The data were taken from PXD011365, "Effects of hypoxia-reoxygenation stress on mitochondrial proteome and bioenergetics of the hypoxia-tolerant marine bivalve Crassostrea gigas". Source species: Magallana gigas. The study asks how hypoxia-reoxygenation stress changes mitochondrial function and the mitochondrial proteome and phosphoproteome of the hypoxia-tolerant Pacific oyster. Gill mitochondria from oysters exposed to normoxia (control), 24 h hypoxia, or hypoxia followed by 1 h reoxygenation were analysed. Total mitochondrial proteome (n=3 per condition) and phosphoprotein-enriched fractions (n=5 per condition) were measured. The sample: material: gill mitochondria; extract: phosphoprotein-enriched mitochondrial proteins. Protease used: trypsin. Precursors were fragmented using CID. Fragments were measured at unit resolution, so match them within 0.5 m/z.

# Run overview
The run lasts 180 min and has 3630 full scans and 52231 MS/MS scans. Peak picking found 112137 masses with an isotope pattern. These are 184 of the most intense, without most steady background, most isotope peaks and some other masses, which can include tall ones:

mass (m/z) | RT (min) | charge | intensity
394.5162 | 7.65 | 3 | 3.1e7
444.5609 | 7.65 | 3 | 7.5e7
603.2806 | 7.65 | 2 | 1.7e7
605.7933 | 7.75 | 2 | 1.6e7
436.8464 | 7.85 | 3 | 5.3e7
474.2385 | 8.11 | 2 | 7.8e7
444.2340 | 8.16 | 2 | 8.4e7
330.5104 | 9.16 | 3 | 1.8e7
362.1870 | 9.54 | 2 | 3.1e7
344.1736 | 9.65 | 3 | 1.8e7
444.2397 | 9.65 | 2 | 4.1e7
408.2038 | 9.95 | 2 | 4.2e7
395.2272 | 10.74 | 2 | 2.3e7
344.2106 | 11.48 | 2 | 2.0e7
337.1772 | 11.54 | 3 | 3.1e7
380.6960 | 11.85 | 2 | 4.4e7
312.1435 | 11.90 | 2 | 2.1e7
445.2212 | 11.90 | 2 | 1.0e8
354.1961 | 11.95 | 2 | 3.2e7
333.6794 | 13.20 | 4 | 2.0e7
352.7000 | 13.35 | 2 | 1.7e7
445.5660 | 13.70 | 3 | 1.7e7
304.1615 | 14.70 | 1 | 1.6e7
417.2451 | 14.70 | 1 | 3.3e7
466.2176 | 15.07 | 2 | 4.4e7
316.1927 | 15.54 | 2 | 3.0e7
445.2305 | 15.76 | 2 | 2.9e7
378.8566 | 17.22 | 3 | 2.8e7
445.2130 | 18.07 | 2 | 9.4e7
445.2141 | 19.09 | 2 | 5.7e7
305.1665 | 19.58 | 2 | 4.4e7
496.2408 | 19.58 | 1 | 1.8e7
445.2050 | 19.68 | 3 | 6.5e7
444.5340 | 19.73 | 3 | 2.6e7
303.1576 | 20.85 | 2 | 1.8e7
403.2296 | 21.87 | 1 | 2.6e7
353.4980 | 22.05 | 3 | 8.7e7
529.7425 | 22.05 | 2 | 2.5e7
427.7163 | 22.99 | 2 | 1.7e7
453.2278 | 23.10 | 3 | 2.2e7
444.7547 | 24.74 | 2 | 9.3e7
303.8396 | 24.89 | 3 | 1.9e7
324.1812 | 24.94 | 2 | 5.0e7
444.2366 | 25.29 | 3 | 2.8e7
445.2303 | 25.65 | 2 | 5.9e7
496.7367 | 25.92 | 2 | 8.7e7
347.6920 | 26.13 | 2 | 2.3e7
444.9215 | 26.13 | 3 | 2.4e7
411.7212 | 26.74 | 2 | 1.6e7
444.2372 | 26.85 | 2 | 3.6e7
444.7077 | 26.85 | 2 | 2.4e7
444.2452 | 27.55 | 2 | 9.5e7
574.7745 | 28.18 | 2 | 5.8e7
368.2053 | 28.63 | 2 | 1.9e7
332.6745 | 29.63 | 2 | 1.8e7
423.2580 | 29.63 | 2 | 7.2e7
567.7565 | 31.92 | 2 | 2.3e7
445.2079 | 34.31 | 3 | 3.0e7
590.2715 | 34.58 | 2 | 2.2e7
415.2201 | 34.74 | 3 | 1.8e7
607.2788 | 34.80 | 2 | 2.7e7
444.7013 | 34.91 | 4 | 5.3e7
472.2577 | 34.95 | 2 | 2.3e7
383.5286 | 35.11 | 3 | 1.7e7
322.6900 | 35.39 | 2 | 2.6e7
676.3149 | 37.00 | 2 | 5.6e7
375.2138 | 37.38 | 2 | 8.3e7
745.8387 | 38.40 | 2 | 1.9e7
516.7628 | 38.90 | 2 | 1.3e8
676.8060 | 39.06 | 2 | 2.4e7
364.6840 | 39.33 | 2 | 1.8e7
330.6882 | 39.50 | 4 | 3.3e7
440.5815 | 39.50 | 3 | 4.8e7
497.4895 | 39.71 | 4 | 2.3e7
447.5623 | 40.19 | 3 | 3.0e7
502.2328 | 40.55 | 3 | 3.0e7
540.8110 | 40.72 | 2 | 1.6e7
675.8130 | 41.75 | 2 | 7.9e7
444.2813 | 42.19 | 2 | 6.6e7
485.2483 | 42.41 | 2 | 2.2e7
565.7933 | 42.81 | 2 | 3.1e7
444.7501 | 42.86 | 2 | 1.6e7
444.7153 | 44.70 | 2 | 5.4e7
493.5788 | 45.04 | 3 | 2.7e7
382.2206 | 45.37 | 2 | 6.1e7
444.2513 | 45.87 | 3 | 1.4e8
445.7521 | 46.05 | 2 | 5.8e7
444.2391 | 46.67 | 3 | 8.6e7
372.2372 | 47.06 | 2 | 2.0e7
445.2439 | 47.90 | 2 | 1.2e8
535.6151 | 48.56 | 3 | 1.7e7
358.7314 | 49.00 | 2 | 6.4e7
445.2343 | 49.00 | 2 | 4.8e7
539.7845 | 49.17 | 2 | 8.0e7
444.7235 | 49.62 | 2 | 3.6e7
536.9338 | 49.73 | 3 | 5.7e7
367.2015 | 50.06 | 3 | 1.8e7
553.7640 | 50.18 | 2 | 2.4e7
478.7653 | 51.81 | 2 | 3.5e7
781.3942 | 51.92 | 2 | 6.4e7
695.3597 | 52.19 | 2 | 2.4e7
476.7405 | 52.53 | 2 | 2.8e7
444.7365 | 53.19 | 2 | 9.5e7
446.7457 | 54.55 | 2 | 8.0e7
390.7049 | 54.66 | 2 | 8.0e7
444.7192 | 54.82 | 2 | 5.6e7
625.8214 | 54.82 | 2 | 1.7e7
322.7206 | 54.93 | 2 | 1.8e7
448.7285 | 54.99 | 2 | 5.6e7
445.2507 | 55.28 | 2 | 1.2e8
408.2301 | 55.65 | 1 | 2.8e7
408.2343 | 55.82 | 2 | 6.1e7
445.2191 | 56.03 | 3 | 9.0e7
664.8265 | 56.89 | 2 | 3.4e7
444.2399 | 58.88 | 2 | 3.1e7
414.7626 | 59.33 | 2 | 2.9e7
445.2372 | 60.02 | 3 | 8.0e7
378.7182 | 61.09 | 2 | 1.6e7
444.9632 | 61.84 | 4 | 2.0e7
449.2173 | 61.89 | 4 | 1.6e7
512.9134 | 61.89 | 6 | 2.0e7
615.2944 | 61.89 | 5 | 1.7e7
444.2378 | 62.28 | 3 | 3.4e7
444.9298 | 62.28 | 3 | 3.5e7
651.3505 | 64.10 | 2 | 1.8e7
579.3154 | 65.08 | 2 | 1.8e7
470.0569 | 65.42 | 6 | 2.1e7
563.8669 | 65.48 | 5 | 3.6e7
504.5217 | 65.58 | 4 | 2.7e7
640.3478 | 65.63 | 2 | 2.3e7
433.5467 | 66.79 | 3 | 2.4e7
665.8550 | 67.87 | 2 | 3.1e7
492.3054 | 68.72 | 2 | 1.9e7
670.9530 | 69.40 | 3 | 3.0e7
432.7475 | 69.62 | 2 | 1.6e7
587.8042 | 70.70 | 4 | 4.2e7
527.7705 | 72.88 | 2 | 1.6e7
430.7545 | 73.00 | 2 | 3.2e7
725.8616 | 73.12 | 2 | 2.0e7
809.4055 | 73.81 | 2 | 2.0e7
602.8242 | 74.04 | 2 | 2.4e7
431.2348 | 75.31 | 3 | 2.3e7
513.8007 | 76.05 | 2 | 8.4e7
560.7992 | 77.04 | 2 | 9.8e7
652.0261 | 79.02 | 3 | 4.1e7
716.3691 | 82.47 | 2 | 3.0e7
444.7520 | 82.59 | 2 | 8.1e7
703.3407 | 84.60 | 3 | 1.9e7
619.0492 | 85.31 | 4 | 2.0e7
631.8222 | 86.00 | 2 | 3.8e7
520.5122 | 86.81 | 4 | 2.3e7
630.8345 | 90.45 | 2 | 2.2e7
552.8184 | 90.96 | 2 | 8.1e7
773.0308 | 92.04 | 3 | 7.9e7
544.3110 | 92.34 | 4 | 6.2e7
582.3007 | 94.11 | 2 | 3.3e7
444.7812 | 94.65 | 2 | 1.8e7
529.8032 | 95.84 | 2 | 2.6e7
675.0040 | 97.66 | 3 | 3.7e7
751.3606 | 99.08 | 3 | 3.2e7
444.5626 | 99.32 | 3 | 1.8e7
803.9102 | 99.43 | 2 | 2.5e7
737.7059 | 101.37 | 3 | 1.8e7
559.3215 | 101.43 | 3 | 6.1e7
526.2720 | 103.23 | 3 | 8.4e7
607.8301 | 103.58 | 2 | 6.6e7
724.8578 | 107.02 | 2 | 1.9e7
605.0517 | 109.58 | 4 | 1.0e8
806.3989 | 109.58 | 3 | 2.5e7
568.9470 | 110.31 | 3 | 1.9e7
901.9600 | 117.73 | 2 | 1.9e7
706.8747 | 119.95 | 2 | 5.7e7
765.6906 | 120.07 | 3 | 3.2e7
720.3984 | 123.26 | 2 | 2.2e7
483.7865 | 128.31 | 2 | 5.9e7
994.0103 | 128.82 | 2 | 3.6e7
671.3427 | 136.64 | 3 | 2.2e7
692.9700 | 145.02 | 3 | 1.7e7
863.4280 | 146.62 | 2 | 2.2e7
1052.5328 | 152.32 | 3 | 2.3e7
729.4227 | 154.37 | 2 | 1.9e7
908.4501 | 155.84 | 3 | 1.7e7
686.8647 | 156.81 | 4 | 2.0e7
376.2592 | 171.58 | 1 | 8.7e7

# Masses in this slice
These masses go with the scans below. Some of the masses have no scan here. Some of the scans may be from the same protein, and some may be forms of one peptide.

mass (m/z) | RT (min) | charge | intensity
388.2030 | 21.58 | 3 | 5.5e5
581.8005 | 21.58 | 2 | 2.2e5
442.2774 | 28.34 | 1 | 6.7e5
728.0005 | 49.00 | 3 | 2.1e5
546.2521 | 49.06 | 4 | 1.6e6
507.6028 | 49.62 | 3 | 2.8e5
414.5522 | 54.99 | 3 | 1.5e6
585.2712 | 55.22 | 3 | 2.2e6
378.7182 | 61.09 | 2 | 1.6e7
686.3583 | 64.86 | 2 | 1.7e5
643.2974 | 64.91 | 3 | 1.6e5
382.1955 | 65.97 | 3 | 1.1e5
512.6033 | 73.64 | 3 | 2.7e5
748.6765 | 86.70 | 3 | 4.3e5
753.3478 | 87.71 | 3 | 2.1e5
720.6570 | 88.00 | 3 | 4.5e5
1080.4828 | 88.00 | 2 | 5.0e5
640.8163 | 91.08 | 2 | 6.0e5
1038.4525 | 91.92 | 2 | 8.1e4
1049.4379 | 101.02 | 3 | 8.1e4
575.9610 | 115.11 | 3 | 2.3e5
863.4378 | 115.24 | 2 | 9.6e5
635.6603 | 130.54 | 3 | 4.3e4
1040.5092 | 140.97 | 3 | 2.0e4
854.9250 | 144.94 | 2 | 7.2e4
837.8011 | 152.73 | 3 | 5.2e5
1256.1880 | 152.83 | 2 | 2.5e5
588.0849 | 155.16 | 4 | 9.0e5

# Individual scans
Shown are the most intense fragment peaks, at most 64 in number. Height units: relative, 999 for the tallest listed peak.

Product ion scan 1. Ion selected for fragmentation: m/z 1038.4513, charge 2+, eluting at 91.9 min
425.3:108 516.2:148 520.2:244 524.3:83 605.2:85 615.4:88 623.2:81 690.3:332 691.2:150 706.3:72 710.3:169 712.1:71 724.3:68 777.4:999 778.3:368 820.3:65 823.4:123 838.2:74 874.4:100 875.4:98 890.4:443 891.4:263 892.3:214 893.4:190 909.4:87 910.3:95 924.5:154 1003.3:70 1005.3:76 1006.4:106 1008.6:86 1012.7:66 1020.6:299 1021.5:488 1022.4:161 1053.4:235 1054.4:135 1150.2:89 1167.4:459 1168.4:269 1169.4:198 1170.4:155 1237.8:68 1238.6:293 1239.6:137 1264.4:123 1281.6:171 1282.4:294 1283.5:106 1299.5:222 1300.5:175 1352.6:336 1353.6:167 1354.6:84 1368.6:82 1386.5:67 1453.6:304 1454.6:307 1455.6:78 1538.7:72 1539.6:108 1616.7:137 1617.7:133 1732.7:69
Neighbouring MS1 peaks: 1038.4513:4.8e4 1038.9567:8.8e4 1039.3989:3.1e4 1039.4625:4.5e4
Leading candidate: GTDADYTNANYISGLDEEK, probability 99%
Source protein: protein-tyrosine-phosphatase (A0A8W8NS64, Magallana gigas)
Peak identities:
mz,ion
520.2,y4
605.2,b6-H2O
623.2,b6
690.3,y6
691.2,y6 M+1
706.3,b7-H2O
724.3,b7
777.4,y7
778.3,y7 M+1
820.3,b8-H2O
838.2,b8
890.4,y8
891.4,y8 M+1
909.4,b9
1005.3,b10-H2O
1006.4,b10-NH3
1053.4,y9
1054.4,y9 M+1
1167.4,y10
1238.6,y11
1239.6,y11 M+1
1281.6,b12-H2O
1282.4,b12-NH3
1283.5,b12-NH3 M+1
1299.5,b12
1300.5,b12 M+1
1352.6,y12
1353.6,y12 M+1
1386.5,b13
1453.6,y13
1454.6,y13 M+1
1538.7,b15-H2O
1539.6,b15-NH3
1616.7,y14
1617.7,y14 M+1

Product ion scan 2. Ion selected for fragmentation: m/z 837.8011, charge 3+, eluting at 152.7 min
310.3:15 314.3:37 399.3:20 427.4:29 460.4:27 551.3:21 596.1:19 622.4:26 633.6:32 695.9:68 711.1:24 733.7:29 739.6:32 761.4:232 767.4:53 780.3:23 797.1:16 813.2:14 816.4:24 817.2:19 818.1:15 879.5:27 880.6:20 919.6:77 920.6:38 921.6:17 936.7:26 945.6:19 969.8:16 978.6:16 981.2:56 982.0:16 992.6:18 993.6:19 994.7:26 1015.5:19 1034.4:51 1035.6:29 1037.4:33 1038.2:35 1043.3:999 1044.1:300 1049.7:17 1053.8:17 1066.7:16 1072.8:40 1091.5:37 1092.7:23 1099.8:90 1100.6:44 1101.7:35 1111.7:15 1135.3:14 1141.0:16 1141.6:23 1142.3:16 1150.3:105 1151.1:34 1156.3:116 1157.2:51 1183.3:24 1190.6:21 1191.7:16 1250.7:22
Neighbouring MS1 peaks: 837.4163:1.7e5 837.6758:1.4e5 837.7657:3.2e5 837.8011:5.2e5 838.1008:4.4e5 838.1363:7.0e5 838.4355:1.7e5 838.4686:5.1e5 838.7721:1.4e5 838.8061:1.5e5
Leading candidate: IVPGDVLNLAVVADTDPSLALQYK, probability 90%
Source protein: Neural cell adhesion molecule L1 (CGI_10015921, K1PQF1, Magallana gigas)
Peak identities:
mz,ion
460.4,y8^2+
551.3,y4
919.6,y8
920.6,y8 M+1
1034.4,y9
1035.6,y9 M+1
1091.5,b11
1092.7,b11 M+1
1150.3,y22^2+
1183.3,b23^2+
1190.6,b12
1191.7,b12 M+1
1250.7,y11

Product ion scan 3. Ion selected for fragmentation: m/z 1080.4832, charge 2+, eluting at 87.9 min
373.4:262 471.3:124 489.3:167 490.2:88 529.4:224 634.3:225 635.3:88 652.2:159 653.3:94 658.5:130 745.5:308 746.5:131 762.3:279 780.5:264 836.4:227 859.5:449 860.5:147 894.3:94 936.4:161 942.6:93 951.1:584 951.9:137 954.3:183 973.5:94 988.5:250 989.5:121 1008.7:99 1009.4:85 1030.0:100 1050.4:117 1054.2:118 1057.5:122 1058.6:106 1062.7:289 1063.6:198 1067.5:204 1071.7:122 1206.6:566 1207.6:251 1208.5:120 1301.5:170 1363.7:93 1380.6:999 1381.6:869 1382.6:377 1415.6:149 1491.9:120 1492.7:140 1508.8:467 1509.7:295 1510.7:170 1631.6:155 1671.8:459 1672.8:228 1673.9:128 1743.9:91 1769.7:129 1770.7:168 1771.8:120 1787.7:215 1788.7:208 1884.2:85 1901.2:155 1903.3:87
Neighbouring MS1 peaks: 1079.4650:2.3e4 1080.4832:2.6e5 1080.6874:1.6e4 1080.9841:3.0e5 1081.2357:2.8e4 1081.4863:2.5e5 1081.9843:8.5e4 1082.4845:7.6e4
Leading candidate: GSDTGAYQC[Propionamide]MSENSEGVLLK, probability 90%
Source protein: Neural cell adhesion molecule L1 (CGI_10015921, K1PQF1, Magallana gigas)
Peak identities:
mz,ion
373.4,y3
471.3,b6-H2O
489.3,b6
529.4,y5
634.3,b7-H2O
635.3,b7-H2O M+1
652.2,b7
658.5,y6
745.5,y7
746.5,y7 M+1
762.3,b8-H2O
780.5,b8
836.4,y14^2+
859.5,y8
860.5,y8 M+1
936.4,b9-H2O
951.1,y17^2+
954.3,b9
988.5,y9
989.5,y9 M+1
1008.7,y18^2+
1057.5,y10-H2O or a10
1067.5,b10-H2O
1071.7,precursor-H2O^2+
1206.6,y11
1207.6,y11 M+1
1301.5,b12
1363.7,y12-NH3
1380.6,y12
1381.6,y12 M+1
1415.6,b13
1508.8,y13
1509.7,y13 M+1
1631.6,b15
1671.8,y14
1672.8,y14 M+1
1769.7,b17-H2O
1770.7,b17-NH3
1771.8,b17-NH3 M+1
1787.7,b17
1788.7,b17 M+1

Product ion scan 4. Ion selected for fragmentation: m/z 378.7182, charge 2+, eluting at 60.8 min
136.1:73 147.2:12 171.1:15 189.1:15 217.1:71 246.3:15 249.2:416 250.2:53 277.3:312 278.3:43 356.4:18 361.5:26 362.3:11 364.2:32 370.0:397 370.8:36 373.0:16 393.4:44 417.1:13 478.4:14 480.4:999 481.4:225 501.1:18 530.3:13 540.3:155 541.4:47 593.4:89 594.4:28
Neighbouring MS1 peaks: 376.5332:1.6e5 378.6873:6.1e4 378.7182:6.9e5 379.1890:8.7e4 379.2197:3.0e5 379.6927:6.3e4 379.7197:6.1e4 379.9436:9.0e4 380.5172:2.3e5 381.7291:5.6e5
Leading candidate: none found

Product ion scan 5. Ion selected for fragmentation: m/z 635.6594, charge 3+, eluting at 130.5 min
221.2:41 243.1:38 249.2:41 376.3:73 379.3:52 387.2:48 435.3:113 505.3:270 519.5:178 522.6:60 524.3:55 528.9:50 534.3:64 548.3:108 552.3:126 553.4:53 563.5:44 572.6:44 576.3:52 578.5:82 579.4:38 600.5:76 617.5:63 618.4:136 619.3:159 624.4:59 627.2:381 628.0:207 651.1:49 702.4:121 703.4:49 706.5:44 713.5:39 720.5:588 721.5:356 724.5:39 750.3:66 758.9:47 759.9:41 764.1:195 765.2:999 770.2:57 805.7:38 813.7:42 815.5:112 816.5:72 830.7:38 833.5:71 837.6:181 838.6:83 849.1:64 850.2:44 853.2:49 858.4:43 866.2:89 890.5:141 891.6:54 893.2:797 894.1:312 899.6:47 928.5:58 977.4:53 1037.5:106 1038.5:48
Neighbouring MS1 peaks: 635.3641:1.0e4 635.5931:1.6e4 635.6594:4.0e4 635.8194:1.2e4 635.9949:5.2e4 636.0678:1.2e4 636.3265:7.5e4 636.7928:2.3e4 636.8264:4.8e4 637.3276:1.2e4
Leading candidate: C[Propionamide]GFSNAVVQILDFHGVK, probability 90%
Source protein: Glutaredoxin-related protein 5, mitochondrial (A0A8W8HXS3, Magallana gigas)
Peak identities:
mz,ion
379.3,b3
528.9,y9^2+
552.3,a5
578.5,y10^2+
619.3,y11-NH3^2+ or y11-H2O^2+
702.4,y6
703.4,y6 M+1
720.5,y13^2+
750.3,b7
764.1,y14^2+
815.5,y7
816.5,y7 M+1
837.6,y15^2+
866.2,y16^2+
928.5,y8
977.4,b9

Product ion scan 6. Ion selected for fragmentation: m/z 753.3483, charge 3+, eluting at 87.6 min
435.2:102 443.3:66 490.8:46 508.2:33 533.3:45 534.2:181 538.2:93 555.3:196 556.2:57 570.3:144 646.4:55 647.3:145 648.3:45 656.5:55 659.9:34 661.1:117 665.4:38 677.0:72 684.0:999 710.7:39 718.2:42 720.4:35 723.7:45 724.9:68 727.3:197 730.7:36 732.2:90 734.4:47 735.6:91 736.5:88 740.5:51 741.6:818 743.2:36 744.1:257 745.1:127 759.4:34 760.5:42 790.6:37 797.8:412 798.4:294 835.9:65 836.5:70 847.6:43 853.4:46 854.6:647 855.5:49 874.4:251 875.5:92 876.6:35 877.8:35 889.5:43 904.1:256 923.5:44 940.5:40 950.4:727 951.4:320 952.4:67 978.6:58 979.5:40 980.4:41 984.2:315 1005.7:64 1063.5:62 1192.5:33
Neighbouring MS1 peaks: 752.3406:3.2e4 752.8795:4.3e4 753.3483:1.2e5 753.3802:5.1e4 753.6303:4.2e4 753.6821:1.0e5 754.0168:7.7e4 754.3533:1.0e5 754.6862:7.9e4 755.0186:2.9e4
Leading candidate: no reliable match

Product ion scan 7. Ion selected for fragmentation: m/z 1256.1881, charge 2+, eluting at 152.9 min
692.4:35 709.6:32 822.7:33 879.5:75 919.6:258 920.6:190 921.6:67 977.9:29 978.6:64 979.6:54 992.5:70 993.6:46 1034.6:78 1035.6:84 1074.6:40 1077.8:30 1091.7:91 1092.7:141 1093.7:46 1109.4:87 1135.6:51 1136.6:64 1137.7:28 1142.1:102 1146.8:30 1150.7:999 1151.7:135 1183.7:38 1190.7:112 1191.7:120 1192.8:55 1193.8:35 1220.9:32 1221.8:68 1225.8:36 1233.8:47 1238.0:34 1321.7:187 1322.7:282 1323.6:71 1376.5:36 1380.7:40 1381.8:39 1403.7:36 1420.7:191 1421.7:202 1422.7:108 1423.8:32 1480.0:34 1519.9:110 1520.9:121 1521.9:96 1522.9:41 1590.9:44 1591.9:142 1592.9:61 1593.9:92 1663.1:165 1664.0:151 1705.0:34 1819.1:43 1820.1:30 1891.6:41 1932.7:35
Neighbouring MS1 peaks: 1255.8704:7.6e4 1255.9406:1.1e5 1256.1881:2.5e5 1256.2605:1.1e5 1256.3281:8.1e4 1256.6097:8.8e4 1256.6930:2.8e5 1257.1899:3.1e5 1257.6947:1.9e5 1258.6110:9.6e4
Same neutral mass as scan 2, at another charge and at about the same time. Shared peaks include scan 2's b11, b12, y8 and y9.
Leading candidate: IVPGDVLNLAVVADTDPSLALQYK, probability 90%
Source protein: Neural cell adhesion molecule L1 (CGI_10015921, K1PQF1, Magallana gigas)
Peak identities:
mz,ion
919.6,y8
920.6,y8 M+1
992.5,b10
993.6,b10 M+1
1034.6,y9
1074.6,b11-NH3
1091.7,b11
1092.7,y21-H2O^2+
1135.6,y10
1190.7,b12
1233.8,a13
1321.7,y12
1403.7,y13-NH3
1420.7,y13
1421.7,y13 M+1
1519.9,y14
1520.9,y14 M+1
1590.9,y15

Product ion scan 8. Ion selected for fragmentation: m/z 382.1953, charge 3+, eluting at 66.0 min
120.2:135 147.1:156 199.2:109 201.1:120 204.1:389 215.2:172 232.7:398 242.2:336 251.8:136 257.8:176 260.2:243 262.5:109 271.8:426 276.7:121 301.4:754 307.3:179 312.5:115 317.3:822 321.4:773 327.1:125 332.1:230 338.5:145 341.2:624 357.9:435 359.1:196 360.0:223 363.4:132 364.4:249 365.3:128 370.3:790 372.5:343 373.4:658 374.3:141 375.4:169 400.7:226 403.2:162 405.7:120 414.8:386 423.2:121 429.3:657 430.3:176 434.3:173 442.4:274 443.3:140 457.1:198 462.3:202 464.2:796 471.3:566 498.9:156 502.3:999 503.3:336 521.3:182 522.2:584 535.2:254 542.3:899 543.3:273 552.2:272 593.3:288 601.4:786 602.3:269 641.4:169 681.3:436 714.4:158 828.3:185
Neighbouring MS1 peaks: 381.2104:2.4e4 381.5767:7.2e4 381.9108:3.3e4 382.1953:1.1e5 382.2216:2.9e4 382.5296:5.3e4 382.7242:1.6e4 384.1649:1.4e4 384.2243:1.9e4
Leading candidate: KMYEEFLGK, probability 99%
Source protein: Cyclic nucleotide-binding domain-containing protein (A0A8W8MDX4, Magallana gigas)
Peak identities:
mz,ion
120.2,F immonium
147.1,y1
204.1,y2
232.7,y4^2+
260.2,b2
276.7,b4^2+
317.3,y3
332.1,b5-H2O^2+
341.2,b5^2+
405.7,b6-H2O^2+
414.8,b6^2+
423.2,b3
462.3,b7-H2O^2+
464.2,y4
471.3,b7^2+
552.2,b4
593.3,y5
681.3,b5
828.3,b6

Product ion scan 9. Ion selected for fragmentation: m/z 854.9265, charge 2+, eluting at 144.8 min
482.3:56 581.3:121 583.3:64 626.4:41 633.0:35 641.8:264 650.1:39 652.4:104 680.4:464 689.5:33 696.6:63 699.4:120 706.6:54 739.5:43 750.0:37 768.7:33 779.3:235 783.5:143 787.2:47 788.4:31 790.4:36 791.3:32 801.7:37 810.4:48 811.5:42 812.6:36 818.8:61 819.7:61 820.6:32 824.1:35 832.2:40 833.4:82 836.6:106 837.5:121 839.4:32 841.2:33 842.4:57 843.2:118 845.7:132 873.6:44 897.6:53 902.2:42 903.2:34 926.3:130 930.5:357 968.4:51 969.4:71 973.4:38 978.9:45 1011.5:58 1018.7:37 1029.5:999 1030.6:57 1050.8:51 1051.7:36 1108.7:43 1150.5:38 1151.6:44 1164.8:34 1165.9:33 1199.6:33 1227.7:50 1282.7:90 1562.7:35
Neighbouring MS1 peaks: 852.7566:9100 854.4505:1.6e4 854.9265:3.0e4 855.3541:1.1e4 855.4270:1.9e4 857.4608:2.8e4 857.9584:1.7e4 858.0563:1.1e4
Leading candidate: [Gln->pyro-Glu]-QVTDPGVVFSLTGDYK, probability 99%
Source protein: Neural cell adhesion molecule L1 (CGI_10015921, K1PQF1, Magallana gigas)
Peak identities:
mz,ion
482.3,y4
581.3,b6
583.3,y5
641.8,y12^2+
652.4,a7
680.4,b7
699.4,y13^2+
750.0,y14^2+
779.3,b8
783.5,y7
845.7,precursor-H2O^2+
926.3,b9
930.5,y8
1011.5,y9-H2O
1029.5,y9
1030.6,y9 M+1
1108.7,b11-H2O
1199.6,a12
1227.7,b12
1282.7,y12
1562.7,b15

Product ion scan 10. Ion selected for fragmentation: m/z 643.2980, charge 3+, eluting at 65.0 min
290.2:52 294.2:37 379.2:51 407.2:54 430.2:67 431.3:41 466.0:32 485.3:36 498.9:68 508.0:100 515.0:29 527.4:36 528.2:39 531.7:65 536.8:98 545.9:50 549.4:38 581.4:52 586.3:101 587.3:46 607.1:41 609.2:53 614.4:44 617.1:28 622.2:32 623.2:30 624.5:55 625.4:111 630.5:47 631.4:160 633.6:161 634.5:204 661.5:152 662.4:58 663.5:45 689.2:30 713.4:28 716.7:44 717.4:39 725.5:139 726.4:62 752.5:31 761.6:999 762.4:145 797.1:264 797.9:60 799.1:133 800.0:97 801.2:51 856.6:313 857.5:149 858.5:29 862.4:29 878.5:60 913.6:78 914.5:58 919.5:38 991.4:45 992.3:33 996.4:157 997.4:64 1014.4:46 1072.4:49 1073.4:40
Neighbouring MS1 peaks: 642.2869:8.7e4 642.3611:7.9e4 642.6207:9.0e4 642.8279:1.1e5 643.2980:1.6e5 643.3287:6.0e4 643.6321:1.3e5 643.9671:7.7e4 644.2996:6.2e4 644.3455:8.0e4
Leading candidate: unassigned

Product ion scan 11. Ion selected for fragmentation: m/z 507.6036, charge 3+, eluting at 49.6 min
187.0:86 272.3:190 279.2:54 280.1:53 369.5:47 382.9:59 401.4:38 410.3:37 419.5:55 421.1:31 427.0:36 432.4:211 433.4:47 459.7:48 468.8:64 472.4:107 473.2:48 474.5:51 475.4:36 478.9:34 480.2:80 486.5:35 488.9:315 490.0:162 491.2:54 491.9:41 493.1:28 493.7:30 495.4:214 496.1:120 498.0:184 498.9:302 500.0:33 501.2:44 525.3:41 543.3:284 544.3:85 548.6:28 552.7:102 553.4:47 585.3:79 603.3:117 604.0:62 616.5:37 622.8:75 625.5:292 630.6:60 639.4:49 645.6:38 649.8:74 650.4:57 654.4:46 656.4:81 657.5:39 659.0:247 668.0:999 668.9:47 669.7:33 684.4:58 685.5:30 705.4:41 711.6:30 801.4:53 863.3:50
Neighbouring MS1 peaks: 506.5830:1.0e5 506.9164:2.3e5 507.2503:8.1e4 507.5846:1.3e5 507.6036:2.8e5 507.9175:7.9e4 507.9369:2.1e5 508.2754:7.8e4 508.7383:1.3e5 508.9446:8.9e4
Leading candidate: GEETPHSVVIVEPK, probability 99%
Source protein: protein-tyrosine-phosphatase (A0A8W8NS64, Magallana gigas)
Peak identities:
mz,ion
187.0,b2
472.4,y4
488.9,y13^3+
495.4,y9-H2O^2+
496.1,b5-H2O or y9-NH3^2+
552.7,y10^2+
585.3,y5
603.3,y11^2+
659.0,y12-H2O^2+
668.0,y12^2+
684.4,y6
685.5,y6 M+1

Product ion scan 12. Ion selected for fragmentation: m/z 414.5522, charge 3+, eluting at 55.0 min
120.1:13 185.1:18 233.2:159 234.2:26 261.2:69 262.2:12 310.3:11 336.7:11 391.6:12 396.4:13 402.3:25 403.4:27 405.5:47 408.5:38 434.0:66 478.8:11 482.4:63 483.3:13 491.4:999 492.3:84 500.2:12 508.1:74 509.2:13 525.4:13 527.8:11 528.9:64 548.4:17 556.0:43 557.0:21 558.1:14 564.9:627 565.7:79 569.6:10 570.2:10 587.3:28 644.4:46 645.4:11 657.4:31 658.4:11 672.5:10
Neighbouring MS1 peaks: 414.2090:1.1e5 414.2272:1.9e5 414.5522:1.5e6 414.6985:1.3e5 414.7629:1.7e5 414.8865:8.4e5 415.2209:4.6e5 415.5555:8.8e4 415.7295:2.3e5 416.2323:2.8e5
Leading candidate: none found

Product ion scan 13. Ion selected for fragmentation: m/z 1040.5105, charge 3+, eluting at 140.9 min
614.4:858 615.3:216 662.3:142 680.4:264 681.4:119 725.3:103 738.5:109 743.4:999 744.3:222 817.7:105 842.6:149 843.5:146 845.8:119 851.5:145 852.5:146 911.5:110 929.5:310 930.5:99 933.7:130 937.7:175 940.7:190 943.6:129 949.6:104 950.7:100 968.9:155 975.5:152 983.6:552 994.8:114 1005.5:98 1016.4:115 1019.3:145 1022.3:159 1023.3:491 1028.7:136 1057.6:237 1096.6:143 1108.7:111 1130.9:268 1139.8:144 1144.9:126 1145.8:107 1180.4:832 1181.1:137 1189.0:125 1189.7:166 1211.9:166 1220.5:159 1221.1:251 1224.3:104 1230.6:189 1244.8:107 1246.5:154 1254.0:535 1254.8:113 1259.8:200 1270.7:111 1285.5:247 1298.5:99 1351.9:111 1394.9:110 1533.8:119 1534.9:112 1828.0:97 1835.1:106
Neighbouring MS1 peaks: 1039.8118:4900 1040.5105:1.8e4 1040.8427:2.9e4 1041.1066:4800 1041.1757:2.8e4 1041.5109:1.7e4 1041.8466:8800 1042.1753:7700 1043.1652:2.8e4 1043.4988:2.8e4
Leading candidate: EQFQFPQNNLC[Propionamide]ITSIDIQSVEPVDQR, probability 40%; or none of these, probability 60%
Source protein: Major vault protein (CGI_10024475, K1QQR1, Magallana gigas), if the peptide is right
Peak identities:
mz,ion
614.4,y5
615.3,y5 M+1
662.3,b5-H2O
680.4,b5
681.4,b5 M+1
743.4,y6
744.3,y6 M+1
842.6,y7
852.5,b14-H2O^2+
911.5,y8-H2O
929.5,y8
930.5,y8 M+1
937.7,y16^2+
975.5,b16^2+
1023.3,b17-H2O^2+
1057.6,y9
1139.8,b19^2+
1180.4,b20-H2O^2+
1244.8,b21-H2O^2+
1246.5,b10
1254.0,b21^2+
1351.9,b23^2+
1533.8,b12
1534.9,b12 M+1

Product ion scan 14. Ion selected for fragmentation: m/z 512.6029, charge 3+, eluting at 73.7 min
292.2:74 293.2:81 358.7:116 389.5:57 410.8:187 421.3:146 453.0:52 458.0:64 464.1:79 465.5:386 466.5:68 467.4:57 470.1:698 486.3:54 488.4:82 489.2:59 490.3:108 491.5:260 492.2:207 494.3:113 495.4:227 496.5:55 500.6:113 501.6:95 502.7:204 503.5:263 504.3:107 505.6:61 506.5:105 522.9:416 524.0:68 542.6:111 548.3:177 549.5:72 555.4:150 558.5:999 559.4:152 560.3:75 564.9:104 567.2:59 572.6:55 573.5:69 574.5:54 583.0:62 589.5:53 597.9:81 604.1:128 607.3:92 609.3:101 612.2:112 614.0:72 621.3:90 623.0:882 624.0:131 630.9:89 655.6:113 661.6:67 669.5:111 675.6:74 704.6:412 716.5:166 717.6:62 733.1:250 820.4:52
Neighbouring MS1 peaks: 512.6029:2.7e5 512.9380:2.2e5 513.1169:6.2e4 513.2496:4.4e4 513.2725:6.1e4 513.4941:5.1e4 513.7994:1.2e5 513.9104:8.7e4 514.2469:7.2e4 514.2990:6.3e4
Leading candidate: AGYEADGRPLFIAR, probability 99%
Source protein: Uncharacterized protein (A0A8W8J1T5, Magallana gigas)
Peak identities:
mz,ion
292.2,b3
410.8,b8^2+
421.3,b4
465.5,y8^2+
470.1,y12^3+
488.4,y4-H2O
492.2,b5
506.5,y4
522.9,y9^2+
558.5,y10^2+
607.3,b6
623.0,y11^2+
704.6,y12^2+
716.5,y6
717.6,y6 M+1
733.1,y13^2+
820.4,b8

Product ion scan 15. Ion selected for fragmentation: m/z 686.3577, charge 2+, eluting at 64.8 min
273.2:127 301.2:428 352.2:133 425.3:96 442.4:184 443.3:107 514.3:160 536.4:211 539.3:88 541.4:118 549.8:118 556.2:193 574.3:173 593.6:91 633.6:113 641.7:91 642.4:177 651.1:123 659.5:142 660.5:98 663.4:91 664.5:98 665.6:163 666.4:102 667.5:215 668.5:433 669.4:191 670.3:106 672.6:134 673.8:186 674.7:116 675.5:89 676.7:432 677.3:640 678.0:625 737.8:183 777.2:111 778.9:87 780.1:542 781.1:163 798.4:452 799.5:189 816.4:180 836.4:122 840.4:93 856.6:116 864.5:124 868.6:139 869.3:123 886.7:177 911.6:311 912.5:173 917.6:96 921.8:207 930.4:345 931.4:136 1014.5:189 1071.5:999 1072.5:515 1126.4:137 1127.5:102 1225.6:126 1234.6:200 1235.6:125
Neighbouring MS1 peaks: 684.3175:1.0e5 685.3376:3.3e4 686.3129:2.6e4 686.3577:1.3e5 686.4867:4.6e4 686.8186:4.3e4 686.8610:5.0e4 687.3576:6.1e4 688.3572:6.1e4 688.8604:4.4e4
Leading candidate: HYC[Carbamidomethyl]IIENPVVK, probability 99%
Source protein: Major vault protein (CGI_10024475, K1QQR1, Magallana gigas)
Peak identities:
mz,ion
273.2,a2
301.2,b2
425.3,y4-NH3
442.4,y4
536.4,y9^2+
539.3,y5-NH3
556.2,b4-H2O or y5
574.3,b4
677.3,precursor-H2O^2+
798.4,y7
799.5,y7 M+1
816.4,b6
911.6,y8
912.5,y8 M+1
930.4,b7
931.4,b7 M+1
1071.5,y9
1072.5,y9 M+1
1126.4,b9
1127.5,b9 M+1
1225.6,b10
1234.6,y10
1235.6,y10 M+1

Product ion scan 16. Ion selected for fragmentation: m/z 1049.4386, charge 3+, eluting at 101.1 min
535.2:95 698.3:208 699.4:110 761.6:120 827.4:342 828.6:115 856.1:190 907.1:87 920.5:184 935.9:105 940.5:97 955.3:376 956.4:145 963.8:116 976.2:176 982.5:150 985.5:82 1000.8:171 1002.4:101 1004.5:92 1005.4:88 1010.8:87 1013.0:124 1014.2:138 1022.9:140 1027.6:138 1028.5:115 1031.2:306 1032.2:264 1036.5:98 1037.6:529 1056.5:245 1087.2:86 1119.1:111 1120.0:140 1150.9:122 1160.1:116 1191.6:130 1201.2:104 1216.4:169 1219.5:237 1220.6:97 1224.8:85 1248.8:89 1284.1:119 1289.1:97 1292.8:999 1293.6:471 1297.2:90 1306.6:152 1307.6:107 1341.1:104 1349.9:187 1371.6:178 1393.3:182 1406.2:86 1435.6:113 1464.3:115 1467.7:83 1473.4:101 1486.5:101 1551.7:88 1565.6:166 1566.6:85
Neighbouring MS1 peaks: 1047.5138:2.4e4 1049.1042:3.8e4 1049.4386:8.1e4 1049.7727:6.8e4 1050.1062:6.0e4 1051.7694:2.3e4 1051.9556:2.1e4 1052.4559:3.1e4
Leading candidate: LSC[Carbamidomethyl]SNPSYYHC[Carbamidomethyl]LLDESYTQEYEAC[Carbamidomethyl]R with an M+1 precursor, probability 99%
Source protein: Uncharacterized protein (A0A8W8KEI9, Magallana gigas)
Peak identities:
mz,ion
535.2,y4
698.3,y5
699.4,y5 M+1
827.4,y6
828.6,y6 M+1
856.1,b14^2+
920.5,b15^2+
955.3,y7
956.4,y7 M+1
1036.5,b17-H2O^2+
1037.6,y16^2+
1056.5,y8
1087.2,b18-H2O^2+
1119.1,y17^2+
1160.1,b19^2+
1219.5,y9
1220.6,y9 M+1
1224.8,b20^2+
1292.8,y20^2+
1297.2,b21-H2O^2+
1306.6,y10
1307.6,y10 M+1
1349.9,y21^2+
1393.3,y22^2+
1406.2,b23^2+
1435.6,y11
1473.4,y23^2+

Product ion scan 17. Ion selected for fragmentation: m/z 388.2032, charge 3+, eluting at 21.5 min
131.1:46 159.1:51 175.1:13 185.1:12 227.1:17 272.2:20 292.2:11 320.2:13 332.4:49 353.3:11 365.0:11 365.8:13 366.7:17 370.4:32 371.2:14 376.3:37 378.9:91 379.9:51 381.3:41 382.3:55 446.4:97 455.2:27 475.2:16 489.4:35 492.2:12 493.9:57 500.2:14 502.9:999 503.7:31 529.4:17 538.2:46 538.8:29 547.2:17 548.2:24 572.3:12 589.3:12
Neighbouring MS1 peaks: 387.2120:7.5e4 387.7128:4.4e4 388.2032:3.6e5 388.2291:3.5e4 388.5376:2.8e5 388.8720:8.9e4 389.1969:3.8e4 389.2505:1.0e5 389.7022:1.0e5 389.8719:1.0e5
Leading candidate: SALLDKKDEGS, probability 99%
Source protein: Glutaredoxin-related protein 5, mitochondrial (A0A8W8HXS3, Magallana gigas)
Peak identities:
mz,ion
131.1,a2
159.1,b2
272.2,b3
332.4,y6^2+
378.9,b7^2+
446.4,y8^2+
502.9,y9^2+
538.2,y10^2+

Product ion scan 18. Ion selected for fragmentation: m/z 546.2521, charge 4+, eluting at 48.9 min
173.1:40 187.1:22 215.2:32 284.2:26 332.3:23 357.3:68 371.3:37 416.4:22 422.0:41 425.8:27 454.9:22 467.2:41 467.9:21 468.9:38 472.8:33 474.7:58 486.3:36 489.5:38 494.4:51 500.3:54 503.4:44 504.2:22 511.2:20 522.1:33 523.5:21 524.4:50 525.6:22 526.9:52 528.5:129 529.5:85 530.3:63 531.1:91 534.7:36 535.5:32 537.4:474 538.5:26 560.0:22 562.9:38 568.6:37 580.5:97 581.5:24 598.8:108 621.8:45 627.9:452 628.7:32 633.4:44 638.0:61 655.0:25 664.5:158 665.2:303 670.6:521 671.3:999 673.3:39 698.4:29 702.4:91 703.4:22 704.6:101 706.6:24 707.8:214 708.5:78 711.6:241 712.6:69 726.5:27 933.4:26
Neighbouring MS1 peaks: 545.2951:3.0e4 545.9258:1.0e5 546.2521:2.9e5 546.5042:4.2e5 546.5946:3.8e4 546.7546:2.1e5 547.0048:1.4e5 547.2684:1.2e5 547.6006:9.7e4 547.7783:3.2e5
Leading candidate: ATESFKDEDTSEELRPGDR, probability 99%
Source protein: Major vault protein (CGI_10024475, K1QQR1, Magallana gigas)
Peak identities:
mz,ion
173.1,b2
284.2,b3-H2O
580.5,y10^2+ or b15^3+
598.8,y15^3+
627.9,y16^3+
638.0,y11^2+
671.3,b12^2+
702.4,y12^2+
704.6,y18^3+

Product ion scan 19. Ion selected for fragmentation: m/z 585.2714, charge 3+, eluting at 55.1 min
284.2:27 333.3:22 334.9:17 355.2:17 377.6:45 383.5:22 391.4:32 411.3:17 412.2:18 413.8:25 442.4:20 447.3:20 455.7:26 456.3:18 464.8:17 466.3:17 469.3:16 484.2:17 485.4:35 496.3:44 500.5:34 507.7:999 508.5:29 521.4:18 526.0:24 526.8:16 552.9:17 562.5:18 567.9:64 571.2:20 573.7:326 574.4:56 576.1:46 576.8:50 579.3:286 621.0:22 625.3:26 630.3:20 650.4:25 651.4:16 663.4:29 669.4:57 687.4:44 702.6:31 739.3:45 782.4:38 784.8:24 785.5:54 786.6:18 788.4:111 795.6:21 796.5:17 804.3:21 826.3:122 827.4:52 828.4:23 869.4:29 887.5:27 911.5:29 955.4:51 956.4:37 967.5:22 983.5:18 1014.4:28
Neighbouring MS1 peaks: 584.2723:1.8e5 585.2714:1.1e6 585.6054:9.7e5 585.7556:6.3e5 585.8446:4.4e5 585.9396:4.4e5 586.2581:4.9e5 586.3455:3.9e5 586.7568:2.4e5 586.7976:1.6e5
Leading candidate: QGNEKEIESNEYWK, probability 99%
Source protein: Neural cell adhesion molecule L1 (CGI_10015921, K1PQF1, Magallana gigas)
Peak identities:
mz,ion
333.3,y2
496.3,y3
579.3,precursor-H2O^3+
625.3,y4
663.4,y10^2+
739.3,y5
826.3,y6
827.4,y6 M+1
955.4,y7
956.4,y7 M+1

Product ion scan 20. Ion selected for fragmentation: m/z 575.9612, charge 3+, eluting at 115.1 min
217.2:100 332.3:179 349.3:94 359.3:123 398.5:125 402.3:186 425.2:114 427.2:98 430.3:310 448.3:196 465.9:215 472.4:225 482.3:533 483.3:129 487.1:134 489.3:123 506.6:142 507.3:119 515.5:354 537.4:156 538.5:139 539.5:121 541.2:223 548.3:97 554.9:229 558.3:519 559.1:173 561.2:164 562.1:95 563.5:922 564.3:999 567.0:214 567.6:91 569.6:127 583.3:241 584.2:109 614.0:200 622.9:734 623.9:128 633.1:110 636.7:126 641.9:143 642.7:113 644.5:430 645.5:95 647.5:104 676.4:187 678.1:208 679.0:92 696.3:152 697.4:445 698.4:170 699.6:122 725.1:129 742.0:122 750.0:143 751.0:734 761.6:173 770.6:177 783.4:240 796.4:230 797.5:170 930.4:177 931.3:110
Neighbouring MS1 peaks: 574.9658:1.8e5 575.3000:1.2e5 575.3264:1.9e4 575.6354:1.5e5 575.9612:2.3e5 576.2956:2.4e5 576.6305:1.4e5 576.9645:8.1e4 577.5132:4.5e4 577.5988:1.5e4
Compared with scan 9, this peptide measures about 17.02 Da heavier. The peaks in common include scan 9's y4, y5, y7, y8, y12^2+ and y14^2+. Moved by the same mass: that scan's b7 to 697.4, b8 to 796.4.
Leading candidate: QVTDPGVVFSLTGDYK, probability 99%
Source protein: Neural cell adhesion molecule L1 (CGI_10015921, K1PQF1, Magallana gigas)
Peak identities:
mz,ion
425.2,y3
427.2,b4-NH3
465.9,y8^2+
472.4,b9^2+
482.3,y4
483.3,y4 M+1
515.5,y9^2+
541.2,b5
563.5,b11-H2O^2+
583.3,y5
584.2,y5 M+1
622.9,b12^2+
641.9,y12^2+
696.3,y6
697.4,b7
698.4,b7 M+1
750.0,y14^2+
783.4,y7
796.4,b8
930.4,y8
931.3,y8 M+1

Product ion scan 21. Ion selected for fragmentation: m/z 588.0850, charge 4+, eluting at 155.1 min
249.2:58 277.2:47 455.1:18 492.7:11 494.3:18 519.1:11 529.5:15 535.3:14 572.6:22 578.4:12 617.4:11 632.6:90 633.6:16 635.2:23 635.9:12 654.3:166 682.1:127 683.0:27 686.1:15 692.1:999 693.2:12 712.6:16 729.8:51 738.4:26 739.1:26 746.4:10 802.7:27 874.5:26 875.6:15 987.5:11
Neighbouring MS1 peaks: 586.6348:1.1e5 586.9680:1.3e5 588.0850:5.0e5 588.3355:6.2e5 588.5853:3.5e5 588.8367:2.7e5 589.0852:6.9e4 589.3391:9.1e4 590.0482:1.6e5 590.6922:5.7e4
Leading candidate: YLLGGIEQLVGNVHKEELLPK, probability 99%
Source protein: Eukaryotic translation initiation factor 5 (CGI_10013849, K1Q8L9, Magallana gigas)
Peak identities:
mz,ion
249.2,a2
277.2,b2
632.6,y11^2+
635.2,y17^3+
654.3,y18^3+
682.1,y12^2+
692.1,y19^3+
874.5,b8
875.6,b8 M+1

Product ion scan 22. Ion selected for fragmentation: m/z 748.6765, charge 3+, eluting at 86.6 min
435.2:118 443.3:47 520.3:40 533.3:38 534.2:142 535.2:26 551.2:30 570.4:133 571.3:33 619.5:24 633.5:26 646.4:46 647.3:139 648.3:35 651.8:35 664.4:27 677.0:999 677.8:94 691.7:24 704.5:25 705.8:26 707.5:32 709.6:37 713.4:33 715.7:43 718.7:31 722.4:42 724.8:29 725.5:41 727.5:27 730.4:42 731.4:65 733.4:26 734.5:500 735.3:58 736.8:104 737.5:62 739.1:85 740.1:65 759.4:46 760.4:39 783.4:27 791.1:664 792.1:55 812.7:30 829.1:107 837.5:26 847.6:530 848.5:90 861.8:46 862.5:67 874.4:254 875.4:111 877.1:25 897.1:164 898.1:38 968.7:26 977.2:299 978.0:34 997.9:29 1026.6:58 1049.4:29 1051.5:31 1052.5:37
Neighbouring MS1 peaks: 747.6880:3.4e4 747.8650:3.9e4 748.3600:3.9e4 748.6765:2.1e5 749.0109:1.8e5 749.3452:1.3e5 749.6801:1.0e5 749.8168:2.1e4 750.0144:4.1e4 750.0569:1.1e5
Leading candidate: QYC[Carbamidomethyl]VILDPC[Carbamidomethyl]DESGHPQLGR, probability 90%
Source protein: Major vault protein (CGI_10024475, K1QQR1, Magallana gigas)
Peak identities:
mz,ion
435.2,b3-NH3
534.2,b4-NH3
535.2,b4-NH3 M+1
551.2,b4
570.4,y5
571.3,y5 M+1
647.3,b5-NH3
648.3,b5-NH3 M+1
664.4,b5
677.0,y12^2+
707.5,y6
734.5,y13^2+
791.1,y14^2+
829.1,b14-H2O^2+
847.6,y15^2+
874.4,b7-H2O
897.1,y16^2+
977.2,y17^2+

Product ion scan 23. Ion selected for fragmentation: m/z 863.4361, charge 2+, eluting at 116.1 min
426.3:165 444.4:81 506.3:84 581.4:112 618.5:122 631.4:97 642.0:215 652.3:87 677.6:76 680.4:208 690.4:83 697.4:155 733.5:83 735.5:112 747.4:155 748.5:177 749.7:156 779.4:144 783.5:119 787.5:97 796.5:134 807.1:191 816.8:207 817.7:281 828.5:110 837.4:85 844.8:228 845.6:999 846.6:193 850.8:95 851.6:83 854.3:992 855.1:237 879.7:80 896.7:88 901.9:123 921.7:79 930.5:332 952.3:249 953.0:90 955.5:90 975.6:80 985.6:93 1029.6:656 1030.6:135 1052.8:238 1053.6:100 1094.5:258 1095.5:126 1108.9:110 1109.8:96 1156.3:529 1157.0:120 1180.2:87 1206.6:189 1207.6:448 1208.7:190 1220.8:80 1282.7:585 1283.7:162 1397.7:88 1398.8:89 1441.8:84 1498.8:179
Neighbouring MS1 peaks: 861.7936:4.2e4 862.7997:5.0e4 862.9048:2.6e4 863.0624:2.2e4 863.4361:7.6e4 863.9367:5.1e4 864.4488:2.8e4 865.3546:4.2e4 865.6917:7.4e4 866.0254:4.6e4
Same neutral mass as scan 20, in a different charge state. Recurring here: that scan's b7, b8, y7, y8 and y12^2+.
Leading candidate: QVTDPGVVFSLTGDYK, probability 90%
Source protein: Neural cell adhesion molecule L1 (CGI_10015921, K1PQF1, Magallana gigas)
Peak identities:
mz,ion
426.3,b4-H2O
444.4,b4
581.4,b6-NH3
642.0,y12^2+
680.4,b7-NH3
697.4,b7
779.4,b8-NH3
783.5,y7
796.5,b8
854.3,precursor-H2O^2+
930.5,y8
1029.6,y9
1282.7,y12
1397.7,y13
1398.8,b14-H2O
1498.8,y14

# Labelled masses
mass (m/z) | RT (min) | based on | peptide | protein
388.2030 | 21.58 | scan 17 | SALLDKKDEGS | Glutaredoxin-related protein 5, mitochondrial (A0A8W8HXS3)
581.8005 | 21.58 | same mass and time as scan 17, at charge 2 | SALLDKKDEGS | Glutaredoxin-related protein 5, mitochondrial (A0A8W8HXS3)
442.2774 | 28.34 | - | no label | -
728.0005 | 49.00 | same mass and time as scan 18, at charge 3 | ATESFKDEDTSEELRPGDR | Major vault protein (K1QQR1)
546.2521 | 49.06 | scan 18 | ATESFKDEDTSEELRPGDR | Major vault protein (K1QQR1)
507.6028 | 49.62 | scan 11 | GEETPHSVVIVEPK | protein-tyrosine-phosphatase (A0A8W8NS64)
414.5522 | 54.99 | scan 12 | no label | -
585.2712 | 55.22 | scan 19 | QGNEKEIESNEYWK | Neural cell adhesion molecule L1 (K1PQF1)
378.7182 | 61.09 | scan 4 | no label | -
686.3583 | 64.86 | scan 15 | HYC[Carbamidomethyl]IIENPVVK | Major vault protein (K1QQR1)
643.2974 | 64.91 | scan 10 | no label | -
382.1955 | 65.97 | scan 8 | KMYEEFLGK | Cyclic nucleotide-binding domain-containing protein (A0A8W8MDX4)
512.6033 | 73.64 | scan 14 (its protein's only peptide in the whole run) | AGYEADGRPLFIAR | Uncharacterized protein (A0A8W8J1T5) (rests on one peptide)
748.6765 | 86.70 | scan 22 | QYC[Carbamidomethyl]VILDPC[Carbamidomethyl]DESGHPQLGR | Major vault protein (K1QQR1)
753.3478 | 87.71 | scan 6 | no label | -
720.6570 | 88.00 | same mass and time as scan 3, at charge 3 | GSDTGAYQC[Propionamide]MSENSEGVLLK | Neural cell adhesion molecule L1 (K1PQF1)
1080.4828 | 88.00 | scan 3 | GSDTGAYQC[Propionamide]MSENSEGVLLK | Neural cell adhesion molecule L1 (K1PQF1)
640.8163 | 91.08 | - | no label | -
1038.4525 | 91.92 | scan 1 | GTDADYTNANYISGLDEEK | protein-tyrosine-phosphatase (A0A8W8NS64)
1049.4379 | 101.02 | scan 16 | LSC[Carbamidomethyl]SNPSYYHC[Carbamidomethyl]LLDESYTQEYEAC[Carbamidomethyl]R with an M+1 precursor | Uncharacterized protein (A0A8W8KEI9)
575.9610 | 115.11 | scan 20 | QVTDPGVVFSLTGDYK | Neural cell adhesion molecule L1 (K1PQF1)
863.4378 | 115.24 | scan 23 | QVTDPGVVFSLTGDYK | Neural cell adhesion molecule L1 (K1PQF1)
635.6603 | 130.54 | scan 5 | C[Propionamide]GFSNAVVQILDFHGVK | Glutaredoxin-related protein 5, mitochondrial (A0A8W8HXS3)
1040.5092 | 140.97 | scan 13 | EQFQFPQNNLC[Propionamide]ITSIDIQSVEPVDQR (only a guess) | Major vault protein (K1QQR1), if the peptide is right
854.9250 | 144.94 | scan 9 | [Gln->pyro-Glu]-QVTDPGVVFSLTGDYK | Neural cell adhesion molecule L1 (K1PQF1)
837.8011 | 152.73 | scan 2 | IVPGDVLNLAVVADTDPSLALQYK | Neural cell adhesion molecule L1 (K1PQF1)
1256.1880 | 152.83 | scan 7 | IVPGDVLNLAVVADTDPSLALQYK | Neural cell adhesion molecule L1 (K1PQF1)
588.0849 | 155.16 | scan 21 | YLLGGIEQLVGNVHKEELLPK | Eukaryotic translation initiation factor 5 (K1Q8L9)

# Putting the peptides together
- Scans 1 and 11: 2 peptides of protein-tyrosine-phosphatase (A0A8W8NS64, Magallana gigas). These scans cover residues 523-541 and 907-920 of its 1026 residues.
- Scans 2, 3, 7, 9, 19, 20 and 23: 4 peptides of Neural cell adhesion molecule L1 (CGI_10015921, K1PQF1, Magallana gigas). These scans cover residues 394-413, 435-458, 465-478 and 493-508 of its 668 residues.
- Scans 5 and 17: 2 peptides of Glutaredoxin-related protein 5, mitochondrial (A0A8W8HXS3, Magallana gigas). These scans cover residues 58-74 and 136-146 of its 146 residues.
- Scans 15, 18 and 22: 3 peptides of Major vault protein (CGI_10024475, K1QQR1, Magallana gigas). These scans cover residues 59-69, 282-300 and 338-356 of its 857 residues. Scan 13 may belong here too.